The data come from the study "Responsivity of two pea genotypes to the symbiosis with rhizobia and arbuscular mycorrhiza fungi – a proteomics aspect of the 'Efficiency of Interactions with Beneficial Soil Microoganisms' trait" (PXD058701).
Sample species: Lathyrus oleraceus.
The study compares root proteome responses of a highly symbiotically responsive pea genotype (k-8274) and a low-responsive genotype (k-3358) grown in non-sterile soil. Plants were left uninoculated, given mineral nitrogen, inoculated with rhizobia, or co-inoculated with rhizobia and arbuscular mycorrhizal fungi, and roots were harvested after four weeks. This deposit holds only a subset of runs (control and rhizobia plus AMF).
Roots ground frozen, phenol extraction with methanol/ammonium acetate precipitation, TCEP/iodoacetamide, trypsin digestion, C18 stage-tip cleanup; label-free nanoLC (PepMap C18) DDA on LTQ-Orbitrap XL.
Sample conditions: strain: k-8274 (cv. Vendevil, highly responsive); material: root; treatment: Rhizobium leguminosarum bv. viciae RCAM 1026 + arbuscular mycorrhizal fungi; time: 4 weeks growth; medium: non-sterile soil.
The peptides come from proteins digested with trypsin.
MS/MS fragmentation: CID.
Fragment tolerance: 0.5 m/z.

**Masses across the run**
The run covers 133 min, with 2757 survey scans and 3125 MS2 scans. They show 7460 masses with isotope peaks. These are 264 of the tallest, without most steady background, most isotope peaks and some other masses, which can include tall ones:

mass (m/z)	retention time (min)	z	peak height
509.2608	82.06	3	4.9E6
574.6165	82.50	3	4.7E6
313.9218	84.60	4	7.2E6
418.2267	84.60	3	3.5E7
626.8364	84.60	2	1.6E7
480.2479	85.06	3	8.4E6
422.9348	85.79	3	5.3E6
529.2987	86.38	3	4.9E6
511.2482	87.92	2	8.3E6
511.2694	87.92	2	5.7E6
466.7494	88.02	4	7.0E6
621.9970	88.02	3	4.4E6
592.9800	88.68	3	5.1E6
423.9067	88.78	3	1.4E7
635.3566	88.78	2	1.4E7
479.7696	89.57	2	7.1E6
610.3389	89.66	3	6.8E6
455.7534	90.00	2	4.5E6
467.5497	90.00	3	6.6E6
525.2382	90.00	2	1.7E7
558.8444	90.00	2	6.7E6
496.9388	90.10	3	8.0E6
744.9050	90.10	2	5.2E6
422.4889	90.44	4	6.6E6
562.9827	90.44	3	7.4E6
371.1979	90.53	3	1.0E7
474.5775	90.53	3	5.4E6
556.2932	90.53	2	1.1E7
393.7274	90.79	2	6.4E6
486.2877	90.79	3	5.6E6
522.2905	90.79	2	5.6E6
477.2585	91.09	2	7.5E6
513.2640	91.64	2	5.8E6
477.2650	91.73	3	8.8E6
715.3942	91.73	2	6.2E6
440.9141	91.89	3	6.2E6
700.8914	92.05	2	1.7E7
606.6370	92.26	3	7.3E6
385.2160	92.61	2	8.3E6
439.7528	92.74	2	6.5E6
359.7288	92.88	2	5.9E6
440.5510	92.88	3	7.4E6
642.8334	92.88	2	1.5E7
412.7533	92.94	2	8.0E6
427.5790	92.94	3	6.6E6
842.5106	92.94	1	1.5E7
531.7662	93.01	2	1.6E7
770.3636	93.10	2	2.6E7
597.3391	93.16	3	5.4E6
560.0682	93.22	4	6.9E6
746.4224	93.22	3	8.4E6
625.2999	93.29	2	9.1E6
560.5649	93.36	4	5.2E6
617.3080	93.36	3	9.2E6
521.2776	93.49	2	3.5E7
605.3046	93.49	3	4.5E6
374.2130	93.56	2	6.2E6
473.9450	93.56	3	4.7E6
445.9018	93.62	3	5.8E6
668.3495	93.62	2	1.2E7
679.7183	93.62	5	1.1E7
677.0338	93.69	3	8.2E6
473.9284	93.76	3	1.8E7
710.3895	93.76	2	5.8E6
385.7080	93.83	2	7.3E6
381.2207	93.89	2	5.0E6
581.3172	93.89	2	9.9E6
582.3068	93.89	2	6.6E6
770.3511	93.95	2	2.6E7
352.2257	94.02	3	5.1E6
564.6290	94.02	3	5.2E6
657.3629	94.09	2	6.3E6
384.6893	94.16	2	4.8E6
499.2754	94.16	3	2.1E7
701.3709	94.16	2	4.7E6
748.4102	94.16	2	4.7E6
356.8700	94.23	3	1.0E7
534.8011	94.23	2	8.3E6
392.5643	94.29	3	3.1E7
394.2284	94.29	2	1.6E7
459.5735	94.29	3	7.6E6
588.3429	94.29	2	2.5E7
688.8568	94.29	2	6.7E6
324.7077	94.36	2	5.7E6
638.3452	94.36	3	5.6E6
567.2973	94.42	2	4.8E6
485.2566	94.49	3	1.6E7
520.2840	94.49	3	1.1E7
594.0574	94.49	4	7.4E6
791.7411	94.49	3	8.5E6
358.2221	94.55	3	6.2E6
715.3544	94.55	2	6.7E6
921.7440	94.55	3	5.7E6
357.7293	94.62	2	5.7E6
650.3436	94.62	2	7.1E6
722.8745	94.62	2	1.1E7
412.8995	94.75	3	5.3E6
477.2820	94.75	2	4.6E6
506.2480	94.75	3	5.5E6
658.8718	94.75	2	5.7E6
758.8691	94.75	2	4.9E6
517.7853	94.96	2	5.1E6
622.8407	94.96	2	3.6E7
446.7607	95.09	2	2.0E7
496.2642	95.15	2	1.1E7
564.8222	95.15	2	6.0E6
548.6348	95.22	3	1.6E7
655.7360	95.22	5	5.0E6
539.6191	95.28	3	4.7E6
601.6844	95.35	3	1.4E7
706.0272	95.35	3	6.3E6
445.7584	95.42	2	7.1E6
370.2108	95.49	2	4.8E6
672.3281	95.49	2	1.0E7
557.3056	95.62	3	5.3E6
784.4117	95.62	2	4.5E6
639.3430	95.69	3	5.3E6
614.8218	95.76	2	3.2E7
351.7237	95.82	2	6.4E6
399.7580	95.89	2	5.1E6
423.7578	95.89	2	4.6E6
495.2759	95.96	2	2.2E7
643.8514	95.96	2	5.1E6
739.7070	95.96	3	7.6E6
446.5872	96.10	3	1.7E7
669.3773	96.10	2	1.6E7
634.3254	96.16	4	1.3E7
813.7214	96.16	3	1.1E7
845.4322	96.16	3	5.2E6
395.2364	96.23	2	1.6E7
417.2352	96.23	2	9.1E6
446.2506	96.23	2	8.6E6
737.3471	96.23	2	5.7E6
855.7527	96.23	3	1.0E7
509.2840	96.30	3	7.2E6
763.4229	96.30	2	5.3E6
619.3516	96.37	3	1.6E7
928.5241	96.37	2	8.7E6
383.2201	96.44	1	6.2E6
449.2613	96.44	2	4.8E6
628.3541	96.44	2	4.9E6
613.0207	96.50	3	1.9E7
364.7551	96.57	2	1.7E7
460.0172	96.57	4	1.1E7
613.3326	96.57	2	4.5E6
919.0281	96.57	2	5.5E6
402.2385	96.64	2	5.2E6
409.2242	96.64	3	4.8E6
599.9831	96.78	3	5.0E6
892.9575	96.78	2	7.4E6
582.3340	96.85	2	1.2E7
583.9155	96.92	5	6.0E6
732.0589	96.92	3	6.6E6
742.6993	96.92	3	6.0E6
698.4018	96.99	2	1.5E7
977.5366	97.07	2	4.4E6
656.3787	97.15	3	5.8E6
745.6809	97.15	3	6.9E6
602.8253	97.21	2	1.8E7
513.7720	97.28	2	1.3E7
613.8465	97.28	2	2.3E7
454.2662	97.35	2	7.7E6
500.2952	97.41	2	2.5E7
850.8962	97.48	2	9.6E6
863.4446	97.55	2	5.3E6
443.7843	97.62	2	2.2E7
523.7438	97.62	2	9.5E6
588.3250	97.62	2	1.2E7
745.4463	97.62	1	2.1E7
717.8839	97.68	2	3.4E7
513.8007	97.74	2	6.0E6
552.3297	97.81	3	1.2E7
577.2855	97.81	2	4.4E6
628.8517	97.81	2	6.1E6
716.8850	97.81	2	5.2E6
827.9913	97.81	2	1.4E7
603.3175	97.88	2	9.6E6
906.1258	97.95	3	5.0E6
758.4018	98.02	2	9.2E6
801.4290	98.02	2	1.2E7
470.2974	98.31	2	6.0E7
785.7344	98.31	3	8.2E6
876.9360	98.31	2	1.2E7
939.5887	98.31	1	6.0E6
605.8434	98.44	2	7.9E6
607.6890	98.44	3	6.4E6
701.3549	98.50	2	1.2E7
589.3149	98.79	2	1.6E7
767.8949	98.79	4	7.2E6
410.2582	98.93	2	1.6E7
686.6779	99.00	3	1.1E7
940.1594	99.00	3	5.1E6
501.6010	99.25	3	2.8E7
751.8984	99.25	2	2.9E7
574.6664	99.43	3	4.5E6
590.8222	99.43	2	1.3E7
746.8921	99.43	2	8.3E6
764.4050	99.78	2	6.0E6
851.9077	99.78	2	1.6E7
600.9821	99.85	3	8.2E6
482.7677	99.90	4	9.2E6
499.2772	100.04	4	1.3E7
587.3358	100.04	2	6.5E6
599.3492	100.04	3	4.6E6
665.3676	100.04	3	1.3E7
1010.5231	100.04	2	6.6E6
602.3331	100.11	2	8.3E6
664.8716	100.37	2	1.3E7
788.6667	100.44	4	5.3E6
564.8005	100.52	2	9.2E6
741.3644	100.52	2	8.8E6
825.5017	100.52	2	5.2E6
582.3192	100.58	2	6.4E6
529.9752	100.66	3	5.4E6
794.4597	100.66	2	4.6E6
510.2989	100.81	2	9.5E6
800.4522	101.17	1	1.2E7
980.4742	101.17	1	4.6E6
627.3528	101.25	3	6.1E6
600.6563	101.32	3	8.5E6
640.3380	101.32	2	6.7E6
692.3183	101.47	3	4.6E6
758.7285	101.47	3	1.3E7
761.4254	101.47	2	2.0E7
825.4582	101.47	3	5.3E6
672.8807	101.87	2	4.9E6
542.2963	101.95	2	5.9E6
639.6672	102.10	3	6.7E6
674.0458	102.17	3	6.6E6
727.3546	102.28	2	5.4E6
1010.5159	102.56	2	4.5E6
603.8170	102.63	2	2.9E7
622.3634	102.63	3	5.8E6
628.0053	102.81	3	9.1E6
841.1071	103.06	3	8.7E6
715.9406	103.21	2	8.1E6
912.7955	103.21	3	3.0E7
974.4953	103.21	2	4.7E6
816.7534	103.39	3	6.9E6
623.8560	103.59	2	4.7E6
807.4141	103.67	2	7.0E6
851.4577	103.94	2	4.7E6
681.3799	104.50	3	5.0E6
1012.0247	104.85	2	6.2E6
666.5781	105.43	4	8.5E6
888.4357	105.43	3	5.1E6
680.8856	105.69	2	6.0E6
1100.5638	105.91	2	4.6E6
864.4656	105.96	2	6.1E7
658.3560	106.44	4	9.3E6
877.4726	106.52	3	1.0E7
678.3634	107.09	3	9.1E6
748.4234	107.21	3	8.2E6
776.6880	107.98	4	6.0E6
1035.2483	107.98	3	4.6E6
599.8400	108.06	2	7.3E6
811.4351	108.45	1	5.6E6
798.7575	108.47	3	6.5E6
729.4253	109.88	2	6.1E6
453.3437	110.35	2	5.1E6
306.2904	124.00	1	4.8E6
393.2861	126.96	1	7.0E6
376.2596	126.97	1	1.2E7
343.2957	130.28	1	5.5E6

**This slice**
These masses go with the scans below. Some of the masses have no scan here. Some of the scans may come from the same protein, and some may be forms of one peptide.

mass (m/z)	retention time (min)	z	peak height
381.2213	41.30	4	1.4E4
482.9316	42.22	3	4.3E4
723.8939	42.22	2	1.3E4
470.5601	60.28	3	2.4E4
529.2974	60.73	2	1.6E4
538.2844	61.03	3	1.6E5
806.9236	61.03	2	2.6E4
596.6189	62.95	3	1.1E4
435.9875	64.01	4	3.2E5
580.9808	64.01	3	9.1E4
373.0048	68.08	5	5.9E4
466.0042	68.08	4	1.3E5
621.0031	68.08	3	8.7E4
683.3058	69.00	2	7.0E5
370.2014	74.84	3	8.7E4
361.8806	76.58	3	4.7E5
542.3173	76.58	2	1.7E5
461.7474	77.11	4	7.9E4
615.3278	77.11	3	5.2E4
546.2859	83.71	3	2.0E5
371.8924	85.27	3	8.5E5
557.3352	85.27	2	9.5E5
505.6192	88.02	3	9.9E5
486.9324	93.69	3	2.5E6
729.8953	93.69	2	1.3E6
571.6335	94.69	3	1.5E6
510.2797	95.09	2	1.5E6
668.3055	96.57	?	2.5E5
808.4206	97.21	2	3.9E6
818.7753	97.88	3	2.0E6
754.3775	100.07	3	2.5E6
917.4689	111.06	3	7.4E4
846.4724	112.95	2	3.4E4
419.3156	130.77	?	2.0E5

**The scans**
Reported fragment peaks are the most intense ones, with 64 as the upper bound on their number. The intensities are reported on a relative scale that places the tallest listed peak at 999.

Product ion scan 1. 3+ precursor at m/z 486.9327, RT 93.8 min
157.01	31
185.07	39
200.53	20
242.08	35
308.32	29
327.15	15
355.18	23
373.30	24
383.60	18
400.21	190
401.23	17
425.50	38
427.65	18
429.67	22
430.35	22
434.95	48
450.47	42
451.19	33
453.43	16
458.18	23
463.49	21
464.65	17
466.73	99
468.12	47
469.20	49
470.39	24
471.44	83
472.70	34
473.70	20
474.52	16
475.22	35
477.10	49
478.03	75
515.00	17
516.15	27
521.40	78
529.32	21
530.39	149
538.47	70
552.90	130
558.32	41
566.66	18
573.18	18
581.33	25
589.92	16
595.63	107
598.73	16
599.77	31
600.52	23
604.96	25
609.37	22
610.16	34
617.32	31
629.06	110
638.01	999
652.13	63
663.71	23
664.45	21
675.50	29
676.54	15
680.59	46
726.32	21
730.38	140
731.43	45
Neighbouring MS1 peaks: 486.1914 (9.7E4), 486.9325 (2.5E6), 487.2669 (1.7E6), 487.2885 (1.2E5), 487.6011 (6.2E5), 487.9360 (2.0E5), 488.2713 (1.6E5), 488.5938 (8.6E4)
Explained peaks:
400.21 → y4
558.32 → y6 +SA
552.90 → y11++
638.01 → y13++ +GI
185.07 → b2 +AI
242.08 → b3 +G
355.18 → b4 +I
451.19 → b9++
530.39 → b11++ +SA
401.23 → y4 13C
Match: AIGIDRFGASAPAGR (0.99)
Source protein: transketolase (KIW84_076434, A0A9D4VXU0)

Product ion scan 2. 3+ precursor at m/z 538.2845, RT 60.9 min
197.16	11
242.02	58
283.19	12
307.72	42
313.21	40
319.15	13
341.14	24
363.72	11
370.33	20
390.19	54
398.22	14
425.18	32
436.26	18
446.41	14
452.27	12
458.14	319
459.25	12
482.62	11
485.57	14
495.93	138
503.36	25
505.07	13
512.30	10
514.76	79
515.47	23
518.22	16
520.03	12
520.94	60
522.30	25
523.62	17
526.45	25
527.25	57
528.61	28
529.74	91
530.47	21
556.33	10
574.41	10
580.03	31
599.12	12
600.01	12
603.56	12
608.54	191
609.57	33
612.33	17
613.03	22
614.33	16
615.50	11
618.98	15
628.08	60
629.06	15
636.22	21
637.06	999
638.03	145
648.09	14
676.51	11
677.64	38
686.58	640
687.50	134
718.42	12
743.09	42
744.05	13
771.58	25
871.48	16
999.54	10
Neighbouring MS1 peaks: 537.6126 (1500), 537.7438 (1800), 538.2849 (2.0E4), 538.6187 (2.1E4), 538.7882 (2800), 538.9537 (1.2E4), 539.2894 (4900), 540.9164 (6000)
Explained peaks:
390.19 → y4
527.25 → y5 +H
307.72 → y6++ +S
580.03 → y11++
608.54 → y12++ +G
637.06 → y13++ +G
686.58 → y14++ +V
458.14 → y14+++
495.93 → y15+++ +I
771.58 → y16++ +G
514.76 → y16+++
242.02 → b3 +AGI
341.14 → b4 +V
Match: AGIVGGSTVKESHAGSR (0.99)
Source protein: Adenylyl cyclase-associated protein (KIW84_074285, A0A9D5A099)

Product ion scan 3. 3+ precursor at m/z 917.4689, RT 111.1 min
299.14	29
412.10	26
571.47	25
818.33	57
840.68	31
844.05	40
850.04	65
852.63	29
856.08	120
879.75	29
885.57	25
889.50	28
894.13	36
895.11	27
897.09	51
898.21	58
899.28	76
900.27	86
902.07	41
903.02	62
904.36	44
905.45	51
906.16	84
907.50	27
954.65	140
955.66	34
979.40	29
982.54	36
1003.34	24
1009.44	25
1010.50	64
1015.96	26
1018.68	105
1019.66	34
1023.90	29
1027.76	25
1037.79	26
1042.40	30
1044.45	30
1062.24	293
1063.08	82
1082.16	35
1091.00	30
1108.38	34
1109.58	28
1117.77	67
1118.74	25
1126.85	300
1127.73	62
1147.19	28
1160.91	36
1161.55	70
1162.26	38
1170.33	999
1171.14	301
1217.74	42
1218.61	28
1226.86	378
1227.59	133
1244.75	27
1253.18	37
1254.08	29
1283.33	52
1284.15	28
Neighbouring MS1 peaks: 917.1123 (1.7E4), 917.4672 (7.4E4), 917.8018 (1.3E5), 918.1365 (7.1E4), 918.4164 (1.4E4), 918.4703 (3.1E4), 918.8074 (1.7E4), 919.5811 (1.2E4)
Explained peaks:
571.47 → y5
840.68 → y15++
897.09 → y16++ +I
954.65 → y17++ +D
1018.68 → y18++ +Q
1062.24 → y19++ +S
1126.85 → y20++ +E
1170.33 → y21++ +S
1226.86 → y22++ +L
1283.33 → y23++ +L
856.08 → y23+++
299.14 → b3 +ANL
1147.19 → b21++
1253.18 → b23++ +PD
Match: ANLLSESQDILETIDLATHDIPDAR (0.99)
Source protein: ATP synthase 24 kDa subunit, mitochondrial (KIW84_071369, A0A9D4VI41)

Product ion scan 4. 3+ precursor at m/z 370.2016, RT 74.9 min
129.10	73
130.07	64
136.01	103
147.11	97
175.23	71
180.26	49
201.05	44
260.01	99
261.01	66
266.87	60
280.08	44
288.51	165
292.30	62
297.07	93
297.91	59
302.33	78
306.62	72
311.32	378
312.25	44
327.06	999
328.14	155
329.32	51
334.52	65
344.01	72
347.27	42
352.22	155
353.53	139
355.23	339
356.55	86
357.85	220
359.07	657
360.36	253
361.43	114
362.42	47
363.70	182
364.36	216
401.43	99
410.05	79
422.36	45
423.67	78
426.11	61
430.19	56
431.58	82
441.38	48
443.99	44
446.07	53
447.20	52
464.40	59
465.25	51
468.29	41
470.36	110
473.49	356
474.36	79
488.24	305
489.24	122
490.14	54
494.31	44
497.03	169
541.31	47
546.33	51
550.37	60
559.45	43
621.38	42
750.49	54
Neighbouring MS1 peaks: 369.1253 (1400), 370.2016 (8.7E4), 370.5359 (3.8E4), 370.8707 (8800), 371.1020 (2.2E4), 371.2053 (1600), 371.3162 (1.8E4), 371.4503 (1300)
Explained peaks:
147.11 → y1 +K
260.01 → y2 +L
359.07 → y3 +V
488.24 → y4 +E
280.08 → y5++ +A
473.49 → y8++ +KEE
311.32 → b5++
364.36 → precursor-H2O+++
136.01 → immonium Y
489.24 → y4 13C
Match: YKEEAEVLK (0.99)
Source protein: transketolase (KIW84_076434, A0A9D4VXU0)

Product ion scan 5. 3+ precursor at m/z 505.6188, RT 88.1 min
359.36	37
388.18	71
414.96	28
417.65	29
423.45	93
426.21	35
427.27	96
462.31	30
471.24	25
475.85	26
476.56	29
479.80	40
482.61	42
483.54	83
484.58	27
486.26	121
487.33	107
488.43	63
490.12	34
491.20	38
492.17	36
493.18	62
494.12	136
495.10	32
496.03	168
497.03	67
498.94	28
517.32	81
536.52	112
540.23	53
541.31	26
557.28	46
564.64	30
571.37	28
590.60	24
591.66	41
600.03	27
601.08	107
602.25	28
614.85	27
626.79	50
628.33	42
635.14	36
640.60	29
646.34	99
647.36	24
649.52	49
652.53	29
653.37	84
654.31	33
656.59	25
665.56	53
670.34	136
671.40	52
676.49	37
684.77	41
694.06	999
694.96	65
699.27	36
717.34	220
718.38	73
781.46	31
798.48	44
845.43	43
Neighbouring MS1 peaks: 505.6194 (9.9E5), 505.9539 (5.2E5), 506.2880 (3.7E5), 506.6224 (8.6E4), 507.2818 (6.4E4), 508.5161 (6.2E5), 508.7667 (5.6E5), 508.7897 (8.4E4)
Explained peaks:
388.18 → y4
517.32 → y5 +E
646.34 → y6 +E
717.34 → y7 +A
845.43 → y8 +K
423.45 → y8++
536.52 → y10++ +LL
601.08 → y11++ +E
694.06 → y13++ +GE
557.28 → b5
670.34 → b6 +L
798.48 → b7 +K
628.33 → y6-H2O
653.37 → b6-NH3
647.36 → y6 13C
654.31 → b6-NH3 13C
671.40 → b6 13C
718.38 → y7 13C
Match: KGEELLKAEEVAAK (0.99)
Source protein: Remorin (KIW84_065390, A0A9D4WFA4)

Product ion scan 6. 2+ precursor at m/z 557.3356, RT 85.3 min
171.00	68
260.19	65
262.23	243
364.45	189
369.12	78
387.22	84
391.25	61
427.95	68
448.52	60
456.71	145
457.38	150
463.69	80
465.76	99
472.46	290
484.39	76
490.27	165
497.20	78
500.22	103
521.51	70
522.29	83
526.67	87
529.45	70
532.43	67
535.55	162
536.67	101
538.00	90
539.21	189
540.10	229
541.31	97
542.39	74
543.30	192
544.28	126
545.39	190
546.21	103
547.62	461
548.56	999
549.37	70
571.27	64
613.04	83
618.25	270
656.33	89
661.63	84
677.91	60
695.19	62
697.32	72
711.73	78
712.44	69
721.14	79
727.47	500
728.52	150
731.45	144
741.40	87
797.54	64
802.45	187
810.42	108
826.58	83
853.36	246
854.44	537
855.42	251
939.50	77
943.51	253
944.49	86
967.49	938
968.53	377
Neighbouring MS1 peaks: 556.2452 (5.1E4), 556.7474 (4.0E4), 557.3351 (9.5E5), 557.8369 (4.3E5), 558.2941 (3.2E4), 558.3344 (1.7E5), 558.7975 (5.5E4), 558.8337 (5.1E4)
Explained peaks:
260.19 → y2 +IK
571.27 → y5 +PTL
727.47 → y6 +R
364.45 → y6++
943.51 → y8 +TD
472.46 → y8++
171.00 → b2 +AV
387.22 → b4 +TD
543.30 → b5 +R
741.40 → b7 +PT
854.44 → b8 +L
967.49 → b9 +I
369.12 → b4-H2O
939.50 → a9
548.56 → precursor-H2O++
728.52 → y6 13C
855.42 → b8 13C
944.49 → y8 13C
968.53 → b9 13C
Match: AVTDRPTLIK (0.99)
Source protein: transketolase (KIW84_076434, A0A9D4VXU0)

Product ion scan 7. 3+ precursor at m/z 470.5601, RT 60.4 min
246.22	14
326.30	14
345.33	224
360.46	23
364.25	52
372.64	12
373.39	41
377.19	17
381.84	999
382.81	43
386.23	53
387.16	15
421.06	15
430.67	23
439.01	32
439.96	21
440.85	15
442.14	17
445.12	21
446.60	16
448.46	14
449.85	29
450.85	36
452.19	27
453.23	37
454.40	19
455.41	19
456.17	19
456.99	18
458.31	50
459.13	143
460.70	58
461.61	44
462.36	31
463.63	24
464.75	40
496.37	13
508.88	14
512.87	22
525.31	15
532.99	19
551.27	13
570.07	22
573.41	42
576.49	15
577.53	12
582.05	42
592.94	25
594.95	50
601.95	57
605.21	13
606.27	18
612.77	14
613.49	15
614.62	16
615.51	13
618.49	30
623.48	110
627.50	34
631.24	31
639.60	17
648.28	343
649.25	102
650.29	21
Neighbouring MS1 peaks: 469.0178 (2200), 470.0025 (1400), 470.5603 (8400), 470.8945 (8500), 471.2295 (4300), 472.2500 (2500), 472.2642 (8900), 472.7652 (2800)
Explained peaks:
386.23 → y4
381.84 → y7++ +GYR
648.28 → b6
387.16 → y4 13C
649.25 → b6 13C
Match: FGGDRDGYRGGPR (0.85); or other (0.15)
Source protein: a variant or close relative of 40S ribosomal protein S10-A (KIW84_025367, A0A9D4YMM7)

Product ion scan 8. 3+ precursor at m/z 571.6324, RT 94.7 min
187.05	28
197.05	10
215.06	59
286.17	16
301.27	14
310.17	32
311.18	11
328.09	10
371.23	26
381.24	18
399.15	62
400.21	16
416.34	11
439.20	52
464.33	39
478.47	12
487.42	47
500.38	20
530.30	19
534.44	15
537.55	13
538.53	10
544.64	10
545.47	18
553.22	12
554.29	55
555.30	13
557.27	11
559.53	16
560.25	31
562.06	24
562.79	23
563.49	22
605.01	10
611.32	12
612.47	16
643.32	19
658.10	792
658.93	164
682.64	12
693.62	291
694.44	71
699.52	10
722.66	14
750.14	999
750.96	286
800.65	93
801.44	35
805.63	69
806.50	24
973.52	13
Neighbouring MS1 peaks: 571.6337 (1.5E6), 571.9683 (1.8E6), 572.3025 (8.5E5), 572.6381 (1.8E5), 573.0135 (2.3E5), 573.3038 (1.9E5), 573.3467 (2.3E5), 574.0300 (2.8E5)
Explained peaks:
487.42 → y9++
658.10 → y12++ +PED
693.62 → y13++ +A
750.14 → y14++ +L
800.65 → y15++ +T
215.06 → b2 +IT
399.15 → b4 +LA
310.17 → b3-H2O
187.05 → a2
400.21 → b4 13C
Match: ITLAPEDPTAVSHYAK (0.99)
Source protein: ATP synthase 24 kDa subunit, mitochondrial (KIW84_071369, A0A9D4VI41)

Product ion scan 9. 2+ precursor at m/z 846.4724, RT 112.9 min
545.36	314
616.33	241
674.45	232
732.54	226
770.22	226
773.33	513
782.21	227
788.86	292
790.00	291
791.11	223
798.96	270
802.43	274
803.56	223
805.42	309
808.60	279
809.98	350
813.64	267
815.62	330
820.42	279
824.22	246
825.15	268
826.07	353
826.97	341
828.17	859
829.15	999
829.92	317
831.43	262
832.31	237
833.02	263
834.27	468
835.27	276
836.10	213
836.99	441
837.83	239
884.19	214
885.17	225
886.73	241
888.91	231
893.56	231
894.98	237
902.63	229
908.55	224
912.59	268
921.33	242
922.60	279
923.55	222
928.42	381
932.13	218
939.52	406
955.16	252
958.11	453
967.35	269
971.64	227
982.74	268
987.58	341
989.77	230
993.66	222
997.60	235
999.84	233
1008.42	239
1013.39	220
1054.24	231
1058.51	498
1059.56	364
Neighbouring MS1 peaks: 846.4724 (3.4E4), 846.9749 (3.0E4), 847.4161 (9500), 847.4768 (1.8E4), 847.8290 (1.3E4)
Explained peaks:
545.36 → y4
674.45 → y5 +E
773.33 → y6 +V
987.58 → y8 +TL
1058.51 → y9 +A
616.33 → b7-H2O
1059.56 → y9 13C
Match: TATGFGVATLVEWVLK (0.90)
Source protein: Cytosol aminopeptidase domain-containing protein (KIW84_040262, A0A9D4X719)

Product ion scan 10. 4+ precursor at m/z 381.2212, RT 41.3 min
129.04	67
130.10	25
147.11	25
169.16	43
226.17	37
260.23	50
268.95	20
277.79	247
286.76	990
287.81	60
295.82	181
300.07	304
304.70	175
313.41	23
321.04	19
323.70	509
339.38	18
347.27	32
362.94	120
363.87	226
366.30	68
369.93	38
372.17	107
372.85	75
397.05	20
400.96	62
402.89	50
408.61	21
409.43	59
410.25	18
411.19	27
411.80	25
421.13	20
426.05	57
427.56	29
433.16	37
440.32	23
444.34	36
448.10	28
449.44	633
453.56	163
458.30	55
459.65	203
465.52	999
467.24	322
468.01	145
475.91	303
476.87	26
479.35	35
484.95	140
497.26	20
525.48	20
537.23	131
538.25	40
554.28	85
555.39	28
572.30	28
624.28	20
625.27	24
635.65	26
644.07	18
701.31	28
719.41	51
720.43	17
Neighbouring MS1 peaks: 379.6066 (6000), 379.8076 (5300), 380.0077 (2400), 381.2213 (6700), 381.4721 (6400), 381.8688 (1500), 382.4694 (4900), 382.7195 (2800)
Explained peaks:
147.11 → y1 +K
347.27 → y3 +AE
572.30 → y5 +PK
286.76 → y5++
701.31 → y6 +E
449.44 → y8++ +PV
300.07 → y8+++
484.95 → y9++ +A
323.70 → y9+++
465.52 → y13+++
226.17 → b2 +KP
554.28 → b5 +AEK
277.79 → b5++
625.27 → b6 +A
475.91 → b9++ +PVE
537.23 → b5-NH3
538.25 → b5-NH3 13C
Match: KPAEKAPVEPKAEK (0.99)
Source protein: Histone H2B (KIW84_064704, A0A9D4WDB6)

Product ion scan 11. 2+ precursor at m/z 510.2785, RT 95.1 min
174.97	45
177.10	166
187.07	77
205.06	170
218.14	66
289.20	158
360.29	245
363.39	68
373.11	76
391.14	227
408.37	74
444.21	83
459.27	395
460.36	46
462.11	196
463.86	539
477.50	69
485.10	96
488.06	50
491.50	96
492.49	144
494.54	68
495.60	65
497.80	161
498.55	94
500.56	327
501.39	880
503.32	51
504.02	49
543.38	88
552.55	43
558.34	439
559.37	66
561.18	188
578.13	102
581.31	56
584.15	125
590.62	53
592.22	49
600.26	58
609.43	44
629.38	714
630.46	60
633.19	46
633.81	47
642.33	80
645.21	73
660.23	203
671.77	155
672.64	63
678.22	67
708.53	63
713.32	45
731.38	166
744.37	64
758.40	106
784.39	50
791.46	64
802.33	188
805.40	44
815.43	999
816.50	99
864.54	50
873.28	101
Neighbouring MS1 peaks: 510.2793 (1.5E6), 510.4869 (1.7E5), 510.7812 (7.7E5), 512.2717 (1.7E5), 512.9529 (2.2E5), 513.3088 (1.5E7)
Explained peaks:
218.14 → y2 +AK
289.20 → y3 +A
360.29 → y4 +A
459.27 → y5 +V
558.34 → y6 +V
629.38 → y7 +A
758.40 → y8 +E
815.43 → y9 +G
205.06 → b2 +GF
391.14 → b4 +GE
462.11 → b5 +A
561.18 → b6 +V
660.23 → b7 +V
731.38 → b8 +A
802.33 → b9 +A
873.28 → b10 +A
187.07 → b2-H2O
373.11 → b4-H2O
444.21 → b5-H2O
642.33 → b7-H2O
713.32 → b8-H2O
784.39 → b9-H2O
177.10 → a2
501.39 → precursor-H2O++
460.36 → y5 13C
559.37 → y6 13C
630.46 → y7 13C
816.50 → y9 13C
Match: GFGEAVVAAAK (0.99)
Source protein: Cytosol aminopeptidase domain-containing protein (KIW84_040262, A0A9D4X719)

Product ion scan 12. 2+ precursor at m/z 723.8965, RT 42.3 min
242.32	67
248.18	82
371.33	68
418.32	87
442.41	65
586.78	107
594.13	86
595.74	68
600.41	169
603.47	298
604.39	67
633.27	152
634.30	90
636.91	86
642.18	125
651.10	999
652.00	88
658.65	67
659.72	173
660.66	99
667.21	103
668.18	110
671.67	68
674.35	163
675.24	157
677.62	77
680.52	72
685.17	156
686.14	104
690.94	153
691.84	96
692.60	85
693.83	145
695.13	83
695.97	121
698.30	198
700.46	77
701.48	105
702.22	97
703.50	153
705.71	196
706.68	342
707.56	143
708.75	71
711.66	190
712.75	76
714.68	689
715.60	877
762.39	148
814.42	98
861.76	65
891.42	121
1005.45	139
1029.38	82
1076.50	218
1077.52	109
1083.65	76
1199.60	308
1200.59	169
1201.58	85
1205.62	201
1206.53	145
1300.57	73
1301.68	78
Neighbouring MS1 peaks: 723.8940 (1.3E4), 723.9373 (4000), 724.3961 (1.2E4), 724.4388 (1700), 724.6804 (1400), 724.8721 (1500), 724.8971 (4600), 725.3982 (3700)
Explained peaks:
248.18 → y2 +TK
418.32 → y4 +AV
633.27 → y6 +SK
762.39 → y7 +E
891.42 → y8 +E
1005.45 → y9 +N
1076.50 → y10 +A
1205.62 → y11 +E
603.47 → y11++
242.32 → b2 +LK
371.33 → b3 +E
685.17 → b6 +ANE
814.42 → b7 +E
1029.38 → b9 +SK
1199.60 → b11 +AV
600.41 → b11++
1300.57 → b12 +T
651.10 → b12++
668.18 → b6-NH3
667.21 → b6-H2O or y12++
714.68 → precursor-H2O++
1077.52 → y10 13C
1200.59 → b11 13C
1206.53 → y11 13C
Match: LKEANEESKAVTK (0.99)
Source protein: t-SNARE coiled-coil homology domain-containing protein (KIW84_057370, A0A9D4X5R2)

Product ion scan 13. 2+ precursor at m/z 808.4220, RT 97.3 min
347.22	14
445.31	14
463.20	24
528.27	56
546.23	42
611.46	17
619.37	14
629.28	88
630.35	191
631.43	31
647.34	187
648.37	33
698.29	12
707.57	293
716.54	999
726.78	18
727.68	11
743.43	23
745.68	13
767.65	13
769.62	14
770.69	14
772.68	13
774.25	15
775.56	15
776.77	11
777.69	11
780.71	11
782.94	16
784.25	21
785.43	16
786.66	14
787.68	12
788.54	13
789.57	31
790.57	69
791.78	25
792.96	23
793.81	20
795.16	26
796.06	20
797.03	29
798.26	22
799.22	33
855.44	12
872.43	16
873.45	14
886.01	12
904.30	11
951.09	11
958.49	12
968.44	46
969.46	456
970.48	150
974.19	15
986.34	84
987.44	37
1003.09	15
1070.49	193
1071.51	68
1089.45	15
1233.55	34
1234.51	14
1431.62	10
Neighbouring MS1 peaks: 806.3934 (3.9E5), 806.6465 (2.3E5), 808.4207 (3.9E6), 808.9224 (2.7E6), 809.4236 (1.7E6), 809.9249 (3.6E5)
Explained peaks:
630.35 → y6
743.43 → y7 +I
969.46 → y9 +PE
1070.49 → y10 +T
1233.55 → y11 +Y
716.54 → y13++ +PT
546.23 → b5
647.34 → b6 +T
986.34 → b9 +PEI
707.57 → y13-H2O++
528.27 → b5-H2O
629.28 → b6-H2O
968.44 → b9-H2O
631.43 → y6 13C
648.37 → b6 13C
970.48 → y9 13C
987.44 → b9 13C
1071.51 → y10 13C
1234.51 → y11 13C
Match: ALPTYTPEIPADATR (0.99)
Source protein: transketolase (KIW84_076434, A0A9D4VXU0)

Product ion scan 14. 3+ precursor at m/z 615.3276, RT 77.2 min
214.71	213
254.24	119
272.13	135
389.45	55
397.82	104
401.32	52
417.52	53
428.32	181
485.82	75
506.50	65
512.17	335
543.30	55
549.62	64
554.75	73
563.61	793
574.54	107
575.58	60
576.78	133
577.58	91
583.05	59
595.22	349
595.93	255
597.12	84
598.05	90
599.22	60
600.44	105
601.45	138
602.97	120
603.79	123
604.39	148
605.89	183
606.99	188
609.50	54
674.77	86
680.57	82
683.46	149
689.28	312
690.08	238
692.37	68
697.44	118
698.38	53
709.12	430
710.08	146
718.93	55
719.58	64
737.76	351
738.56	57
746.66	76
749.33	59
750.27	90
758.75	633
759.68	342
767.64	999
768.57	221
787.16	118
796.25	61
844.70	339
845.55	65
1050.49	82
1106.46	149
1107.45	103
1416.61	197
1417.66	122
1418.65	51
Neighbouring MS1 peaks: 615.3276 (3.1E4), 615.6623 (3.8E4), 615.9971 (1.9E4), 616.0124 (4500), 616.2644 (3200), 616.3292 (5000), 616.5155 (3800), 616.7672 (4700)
Explained peaks:
272.13 → y2 +PR
428.32 → y3 +R
214.71 → y3++
543.30 → y4 +D
600.44 → y5 +G
697.44 → y6 +P
397.82 → y7++ +P
576.78 → y11++
683.46 → y13++ +GR
718.93 → y14++ +A
767.64 → y15++ +P
512.17 → y15+++
554.75 → y16+++ +K
692.37 → b7
1050.49 → b11
574.54 → b12++ +P
1416.61 → b15 +PGD
709.12 → b15++
787.16 → b16++ +R
254.24 → y2-H2O
609.50 → precursor-H2O+++
698.38 → y6 13C
1417.66 → b15 13C
Match: (pyro)-QAKPAGRPFGGPPGDRPR (0.99)
Source protein: 40S ribosomal protein S10-A (KIW84_025367, A0A9D4YMM7)

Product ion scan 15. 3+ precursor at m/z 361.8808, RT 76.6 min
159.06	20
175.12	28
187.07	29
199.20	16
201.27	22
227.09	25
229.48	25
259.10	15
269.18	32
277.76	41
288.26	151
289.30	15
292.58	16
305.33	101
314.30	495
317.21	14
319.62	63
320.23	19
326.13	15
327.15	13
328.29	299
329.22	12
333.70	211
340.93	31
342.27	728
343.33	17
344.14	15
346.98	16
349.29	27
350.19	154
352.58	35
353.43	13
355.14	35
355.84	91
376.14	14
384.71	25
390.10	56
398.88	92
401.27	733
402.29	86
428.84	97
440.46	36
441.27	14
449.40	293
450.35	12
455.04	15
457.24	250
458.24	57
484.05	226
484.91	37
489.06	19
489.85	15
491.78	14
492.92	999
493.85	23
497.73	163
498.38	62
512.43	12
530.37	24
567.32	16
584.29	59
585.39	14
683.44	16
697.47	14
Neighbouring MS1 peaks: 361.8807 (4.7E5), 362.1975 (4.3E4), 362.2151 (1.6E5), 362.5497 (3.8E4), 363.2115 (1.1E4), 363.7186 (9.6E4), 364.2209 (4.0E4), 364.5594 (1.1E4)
Explained peaks:
175.12 → y1 +R
288.26 → y2 +I
401.27 → y3 +L
201.27 → y3++
530.37 → y4 +E
314.30 → y5++ +P
449.40 → y7++ +RN
492.92 → y8++ +S
187.07 → b2 +VS
457.24 → b4 +RN
277.76 → b5++ +P
342.27 → b6++ +E
398.88 → b7++ +L
305.33 → y5-H2O++
484.05 → y8-H2O++
159.06 → a2
355.84 → precursor-H2O+++
402.29 → y3 13C
458.24 → b4 13C
Match: VSRNPELIR (0.99)
Source protein: 60S ribosomal protein L6 (KIW84_052090, A0A9D4WR70)

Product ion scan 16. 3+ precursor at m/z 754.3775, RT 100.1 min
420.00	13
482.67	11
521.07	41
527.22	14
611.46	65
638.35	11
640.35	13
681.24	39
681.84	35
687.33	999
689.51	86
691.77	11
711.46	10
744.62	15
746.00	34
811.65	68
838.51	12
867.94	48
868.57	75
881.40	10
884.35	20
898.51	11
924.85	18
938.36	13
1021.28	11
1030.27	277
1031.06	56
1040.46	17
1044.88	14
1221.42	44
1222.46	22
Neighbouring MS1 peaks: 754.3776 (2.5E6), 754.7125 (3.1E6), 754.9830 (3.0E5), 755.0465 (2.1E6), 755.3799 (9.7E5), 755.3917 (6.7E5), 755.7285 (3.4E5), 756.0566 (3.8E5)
Explained peaks:
1221.42 → y12
611.46 → y12++
689.51 → y13++ +R
746.00 → y14++ +L
811.65 → y15++ +M
867.94 → y16++ +L
1030.27 → y19++ +PNI
687.33 → y19+++
521.07 → b9++
681.84 → b13-H2O++
1222.46 → y12 13C
Match: AMPNILMLRPADGNETAGAYR (0.99)
Source protein: transketolase (KIW84_076434, A0A9D4VXU0)

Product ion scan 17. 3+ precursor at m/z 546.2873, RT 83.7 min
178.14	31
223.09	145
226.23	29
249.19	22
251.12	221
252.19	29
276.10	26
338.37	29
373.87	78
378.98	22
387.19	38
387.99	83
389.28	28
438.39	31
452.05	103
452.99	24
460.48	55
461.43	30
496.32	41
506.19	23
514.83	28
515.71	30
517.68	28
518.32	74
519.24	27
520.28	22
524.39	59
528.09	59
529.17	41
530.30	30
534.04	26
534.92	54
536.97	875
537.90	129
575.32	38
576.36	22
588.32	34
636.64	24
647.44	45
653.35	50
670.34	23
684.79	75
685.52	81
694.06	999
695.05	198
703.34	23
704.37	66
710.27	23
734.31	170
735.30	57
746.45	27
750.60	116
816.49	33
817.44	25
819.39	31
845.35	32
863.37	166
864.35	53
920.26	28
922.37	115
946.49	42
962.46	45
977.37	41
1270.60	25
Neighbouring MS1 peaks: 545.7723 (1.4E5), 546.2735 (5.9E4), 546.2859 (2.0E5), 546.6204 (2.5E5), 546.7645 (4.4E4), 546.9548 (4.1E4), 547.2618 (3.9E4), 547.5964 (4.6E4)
Explained peaks:
518.32 → y4
734.31 → y6 +SE
863.37 → y7 +E
962.46 → y8 +V
694.06 → y13++
750.60 → y14++ +I
251.12 → b2 +HI
338.37 → b7++
387.99 → b8++ +V
452.05 → b9++ +E
653.35 → b12++ +SEW
710.27 → b13++ +N
845.35 → y7-H2O
223.09 → a2
519.24 → y4 13C
735.30 → y6 13C
864.35 → y7 13C
Match: HIPKGAAVESEWNAK (0.99)
Source protein: transketolase (KIW84_076434, A0A9D4VXU0)

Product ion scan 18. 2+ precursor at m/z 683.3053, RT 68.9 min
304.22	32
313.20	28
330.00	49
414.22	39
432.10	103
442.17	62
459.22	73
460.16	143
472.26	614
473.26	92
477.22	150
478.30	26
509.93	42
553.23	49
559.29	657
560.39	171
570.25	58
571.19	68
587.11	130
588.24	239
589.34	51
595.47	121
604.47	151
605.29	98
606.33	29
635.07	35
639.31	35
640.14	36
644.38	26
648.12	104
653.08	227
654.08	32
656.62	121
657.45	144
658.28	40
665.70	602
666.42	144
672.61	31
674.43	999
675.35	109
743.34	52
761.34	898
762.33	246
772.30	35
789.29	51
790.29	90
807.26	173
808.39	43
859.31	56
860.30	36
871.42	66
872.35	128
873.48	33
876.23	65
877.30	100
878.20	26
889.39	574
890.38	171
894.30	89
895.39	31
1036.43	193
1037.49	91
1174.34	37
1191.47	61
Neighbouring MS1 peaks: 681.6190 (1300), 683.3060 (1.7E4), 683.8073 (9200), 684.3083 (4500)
Explained peaks:
304.22 → y2 +ER
472.26 → y4 +PA
559.29 → y5 +S
761.34 → y7 +SD
889.39 → y8 +Q
1036.43 → y9 +F
604.47 → y11++ +GN
648.12 → y12++ +S
330.00 → b4
477.22 → b5 +F
605.29 → b6 +Q
807.26 → b8 +SD
894.30 → b9 +S
1191.47 → b12 +PAE
743.34 → y7-H2O
871.42 → y8-H2O
872.35 → y8-NH3
595.47 → y11-H2O++
313.20 → b4-NH3
459.22 → b5-H2O
460.16 → b5-NH3
588.24 → b6-NH3
789.29 → b8-H2O
790.29 → b8-NH3
877.30 → b9-NH3
473.26 → y4 13C
478.30 → b5 13C
560.39 → y5 13C
589.34 → b6-NH3 13C
606.33 → b6 13C
762.33 → y7 13C
808.39 → b8 13C
873.48 → y8-NH3 13C
878.20 → b9-NH3 13C
890.38 → y8 13C
895.39 → b9 13C
1037.49 → y9 13C
Match: ASGNFQSDSPAER (0.99)
Source protein: transketolase (KIW84_076434, A0A9D4VXU0)

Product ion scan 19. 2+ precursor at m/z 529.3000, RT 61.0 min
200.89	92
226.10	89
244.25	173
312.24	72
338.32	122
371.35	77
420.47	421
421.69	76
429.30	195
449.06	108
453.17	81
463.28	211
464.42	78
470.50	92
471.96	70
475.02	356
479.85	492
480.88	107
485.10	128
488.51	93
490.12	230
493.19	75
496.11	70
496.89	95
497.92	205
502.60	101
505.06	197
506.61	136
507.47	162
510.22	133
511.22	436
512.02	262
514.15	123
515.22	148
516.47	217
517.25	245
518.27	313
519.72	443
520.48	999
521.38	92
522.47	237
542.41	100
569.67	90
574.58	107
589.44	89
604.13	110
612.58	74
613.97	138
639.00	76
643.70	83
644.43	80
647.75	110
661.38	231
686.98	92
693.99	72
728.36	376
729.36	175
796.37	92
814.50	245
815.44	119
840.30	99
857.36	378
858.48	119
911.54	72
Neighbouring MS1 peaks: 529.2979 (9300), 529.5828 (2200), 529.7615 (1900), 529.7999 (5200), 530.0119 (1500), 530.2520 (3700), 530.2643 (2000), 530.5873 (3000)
Explained peaks:
244.25 → y2 +PK
542.41 → y5 +GKL
728.36 → y7 +GE
857.36 → y8 +E
429.30 → y8++
479.85 → y9++ +T
516.47 → b5
814.50 → b8 +GKL
911.54 → b9 +P
312.24 → b3-H2O
520.48 → precursor-H2O++
729.36 → y7 13C
815.44 → b8 13C
858.48 → y8 13C
Match: VTEGEGKLPK (0.99)
Source protein: glucose-6-phosphate 1-epimerase (KIW84_024598, A0A9D4YKK9)

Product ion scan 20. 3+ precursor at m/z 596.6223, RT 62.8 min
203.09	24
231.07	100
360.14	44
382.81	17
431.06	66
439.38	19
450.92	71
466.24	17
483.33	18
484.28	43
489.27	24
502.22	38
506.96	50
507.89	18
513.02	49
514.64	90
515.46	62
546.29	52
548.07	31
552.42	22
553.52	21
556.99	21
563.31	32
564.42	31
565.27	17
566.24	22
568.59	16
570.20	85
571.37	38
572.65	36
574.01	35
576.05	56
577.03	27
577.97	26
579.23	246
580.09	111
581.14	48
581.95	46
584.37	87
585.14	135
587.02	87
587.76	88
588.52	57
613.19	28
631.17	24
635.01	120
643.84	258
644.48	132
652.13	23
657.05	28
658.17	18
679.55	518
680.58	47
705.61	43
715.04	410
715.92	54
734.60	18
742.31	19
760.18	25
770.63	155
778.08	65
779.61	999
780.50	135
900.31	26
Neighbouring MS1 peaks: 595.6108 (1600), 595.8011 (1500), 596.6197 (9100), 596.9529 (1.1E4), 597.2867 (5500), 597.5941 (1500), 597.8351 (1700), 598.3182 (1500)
Explained peaks:
489.27 → y4
546.29 → y5 +G
900.31 → y8 +PQE
450.92 → y8++
514.64 → y9++ +K
579.23 → y10++ +E
643.84 → y11++ +E
679.55 → y12++ +A
715.04 → y13++ +A
779.61 → y14++ +E
231.07 → b2 +TE
360.14 → b3 +E
431.06 → b4 +A
502.22 → b5 +A
631.17 → b6 +E
760.18 → b7 +E
570.20 → y10-H2O++
635.01 → y11-H2O++
770.63 → y14-H2O++
203.09 → a2
Match: TEEAAEEKPQEGSINR (0.90)
Source protein: Remorin (KIW84_065390, A0A9D4WFA4)

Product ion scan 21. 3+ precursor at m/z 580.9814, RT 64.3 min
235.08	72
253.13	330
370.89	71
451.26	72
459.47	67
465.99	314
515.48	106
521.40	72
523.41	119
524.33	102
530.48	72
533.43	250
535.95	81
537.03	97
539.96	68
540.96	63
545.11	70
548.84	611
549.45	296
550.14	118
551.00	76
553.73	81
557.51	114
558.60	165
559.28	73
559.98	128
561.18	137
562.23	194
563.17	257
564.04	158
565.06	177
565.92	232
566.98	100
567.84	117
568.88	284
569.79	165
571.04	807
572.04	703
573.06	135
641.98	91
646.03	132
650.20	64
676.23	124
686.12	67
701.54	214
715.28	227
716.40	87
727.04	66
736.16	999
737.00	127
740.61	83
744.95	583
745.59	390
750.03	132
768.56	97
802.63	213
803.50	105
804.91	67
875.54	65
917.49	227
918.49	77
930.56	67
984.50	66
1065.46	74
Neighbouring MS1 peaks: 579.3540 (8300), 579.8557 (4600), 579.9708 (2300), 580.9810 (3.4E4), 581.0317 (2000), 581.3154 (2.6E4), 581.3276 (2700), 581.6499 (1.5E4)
Explained peaks:
768.56 → y7
1065.46 → y10 +PEA
533.43 → y10++
646.03 → y12++ +PK
744.95 → y14++ +PT
802.63 → y15++ +D
253.13 → b2 +HD
451.26 → b4 +PT
676.23 → b6 +PK
535.95 → b10++
736.16 → y14-H2O++
235.08 → b2-H2O
740.61 → b14-H2O++
Match: HDPTPKPEAPVEKAPK (0.99)
Source protein: 60S ribosomal protein L6 (KIW84_052090, A0A9D4WR70)

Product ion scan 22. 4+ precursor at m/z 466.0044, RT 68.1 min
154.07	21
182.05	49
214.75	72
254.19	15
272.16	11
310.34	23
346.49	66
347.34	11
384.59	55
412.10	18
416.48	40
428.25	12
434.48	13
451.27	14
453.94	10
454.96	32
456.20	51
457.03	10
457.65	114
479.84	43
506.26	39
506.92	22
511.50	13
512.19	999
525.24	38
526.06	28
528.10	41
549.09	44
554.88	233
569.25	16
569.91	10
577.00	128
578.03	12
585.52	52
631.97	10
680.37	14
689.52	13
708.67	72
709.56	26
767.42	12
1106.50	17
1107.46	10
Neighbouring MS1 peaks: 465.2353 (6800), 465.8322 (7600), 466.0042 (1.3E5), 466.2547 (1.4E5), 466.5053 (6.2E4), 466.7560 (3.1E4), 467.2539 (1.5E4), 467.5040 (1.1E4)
Relative to scan 14, this peptide measures about 17.03 Da heavier. The peaks in common include that scan's y3++, y11++, y15+++ and y16+++.
Explained peaks:
214.75 → y3++ +RPR
454.96 → y9++
528.10 → y10++ +F
577.00 → y11++ +P
456.20 → y13+++ +GR
479.84 → y14+++ +A
512.19 → y15+++ +P
554.88 → y16+++ +K
182.05 → b2-H2O
Match: QAKPAGRPFGGPPGDRPR (0.99)
Source protein: 40S ribosomal protein S10-A (KIW84_025367, A0A9D4YMM7)

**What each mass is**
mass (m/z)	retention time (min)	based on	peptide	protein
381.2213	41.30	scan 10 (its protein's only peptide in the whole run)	KPAEKAPVEPKAEK	Histone H2B (A0A9D4WDB6) (rests on one peptide)
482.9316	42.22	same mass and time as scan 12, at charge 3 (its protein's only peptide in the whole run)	LKEANEESKAVTK	t-SNARE coiled-coil homology domain-containing protein (A0A9D4X5R2) (rests on one peptide)
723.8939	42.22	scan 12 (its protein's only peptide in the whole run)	LKEANEESKAVTK	t-SNARE coiled-coil homology domain-containing protein (A0A9D4X5R2) (rests on one peptide)
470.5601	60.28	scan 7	FGGDRDGYRGGPR	a variant or close relative of 40S ribosomal protein S10-A (A0A9D4YMM7)
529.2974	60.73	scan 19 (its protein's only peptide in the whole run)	VTEGEGKLPK	glucose-6-phosphate 1-epimerase (A0A9D4YKK9) (rests on one peptide)
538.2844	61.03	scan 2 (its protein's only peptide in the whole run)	AGIVGGSTVKESHAGSR	Adenylyl cyclase-associated protein (A0A9D5A099) (rests on one peptide)
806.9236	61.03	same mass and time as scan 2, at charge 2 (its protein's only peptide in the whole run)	AGIVGGSTVKESHAGSR	Adenylyl cyclase-associated protein (A0A9D5A099) (rests on one peptide)
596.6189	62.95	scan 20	TEEAAEEKPQEGSINR	Remorin (A0A9D4WFA4)
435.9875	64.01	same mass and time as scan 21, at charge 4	HDPTPKPEAPVEKAPK	60S ribosomal protein L6 (A0A9D4WR70)
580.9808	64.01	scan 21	HDPTPKPEAPVEKAPK	60S ribosomal protein L6 (A0A9D4WR70)
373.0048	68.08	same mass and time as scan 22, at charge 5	QAKPAGRPFGGPPGDRPR	40S ribosomal protein S10-A (A0A9D4YMM7)
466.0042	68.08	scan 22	QAKPAGRPFGGPPGDRPR	40S ribosomal protein S10-A (A0A9D4YMM7)
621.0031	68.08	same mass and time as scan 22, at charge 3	QAKPAGRPFGGPPGDRPR	40S ribosomal protein S10-A (A0A9D4YMM7)
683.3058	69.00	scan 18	ASGNFQSDSPAER	transketolase (A0A9D4VXU0)
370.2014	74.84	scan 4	YKEEAEVLK	transketolase (A0A9D4VXU0)
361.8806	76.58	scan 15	VSRNPELIR	60S ribosomal protein L6 (A0A9D4WR70)
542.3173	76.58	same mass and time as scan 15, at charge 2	VSRNPELIR	60S ribosomal protein L6 (A0A9D4WR70)
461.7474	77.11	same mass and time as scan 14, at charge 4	(pyro)-QAKPAGRPFGGPPGDRPR	40S ribosomal protein S10-A (A0A9D4YMM7)
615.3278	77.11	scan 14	(pyro)-QAKPAGRPFGGPPGDRPR	40S ribosomal protein S10-A (A0A9D4YMM7)
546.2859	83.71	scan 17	HIPKGAAVESEWNAK	transketolase (A0A9D4VXU0)
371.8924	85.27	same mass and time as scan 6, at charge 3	AVTDRPTLIK	transketolase (A0A9D4VXU0)
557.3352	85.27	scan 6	AVTDRPTLIK	transketolase (A0A9D4VXU0)
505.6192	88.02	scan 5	KGEELLKAEEVAAK	Remorin (A0A9D4WFA4)
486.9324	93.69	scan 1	AIGIDRFGASAPAGR	transketolase (A0A9D4VXU0)
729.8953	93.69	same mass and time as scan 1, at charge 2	AIGIDRFGASAPAGR	transketolase (A0A9D4VXU0)
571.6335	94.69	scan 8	ITLAPEDPTAVSHYAK	ATP synthase 24 kDa subunit, mitochondrial (A0A9D4VI41)
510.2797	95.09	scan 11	GFGEAVVAAAK	Cytosol aminopeptidase domain-containing protein (A0A9D4X719)
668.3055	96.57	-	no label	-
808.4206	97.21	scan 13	ALPTYTPEIPADATR	transketolase (A0A9D4VXU0)
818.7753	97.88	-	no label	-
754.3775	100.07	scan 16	AMPNILMLRPADGNETAGAYR	transketolase (A0A9D4VXU0)
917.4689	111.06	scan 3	ANLLSESQDILETIDLATHDIPDAR	ATP synthase 24 kDa subunit, mitochondrial (A0A9D4VI41)
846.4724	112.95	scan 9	TATGFGVATLVEWVLK	Cytosol aminopeptidase domain-containing protein (A0A9D4X719)
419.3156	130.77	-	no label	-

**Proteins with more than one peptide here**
- Scans 1, 4, 6, 13, 16, 17 and 18: 7 peptides of transketolase (KIW84_076434, A0A9D4VXU0). These scans cover residues 309-318, 373-387, 395-403, 417-431, 465-477, 559-579 and 704-718 of its 738 residues.
- Scans 3 and 8: 2 peptides of ATP synthase 24 kDa subunit, mitochondrial (KIW84_071369, A0A9D4VI41). These scans cover residues 157-172 and 181-205 of its 328 residues.
- Scans 5 and 20: 2 peptides of Remorin (KIW84_065390, A0A9D4WFA4). These scans cover residues 63-78 and 171-184 of its 199 residues.
- Scans 7, 14 and 22: 2 peptides of 40S ribosomal protein S10-A (KIW84_025367, A0A9D4YMM7) or of its close relatives.
- Scans 9 and 11: 2 peptides of Cytosol aminopeptidase domain-containing protein (KIW84_040262, A0A9D4X719). These scans cover residues 167-177 and 556-571 of its 574 residues.
- Scans 15 and 21: 2 peptides of 60S ribosomal protein L6 (KIW84_052090, A0A9D4WR70). These scans cover residues 18-26 and 56-71 of its 241 residues.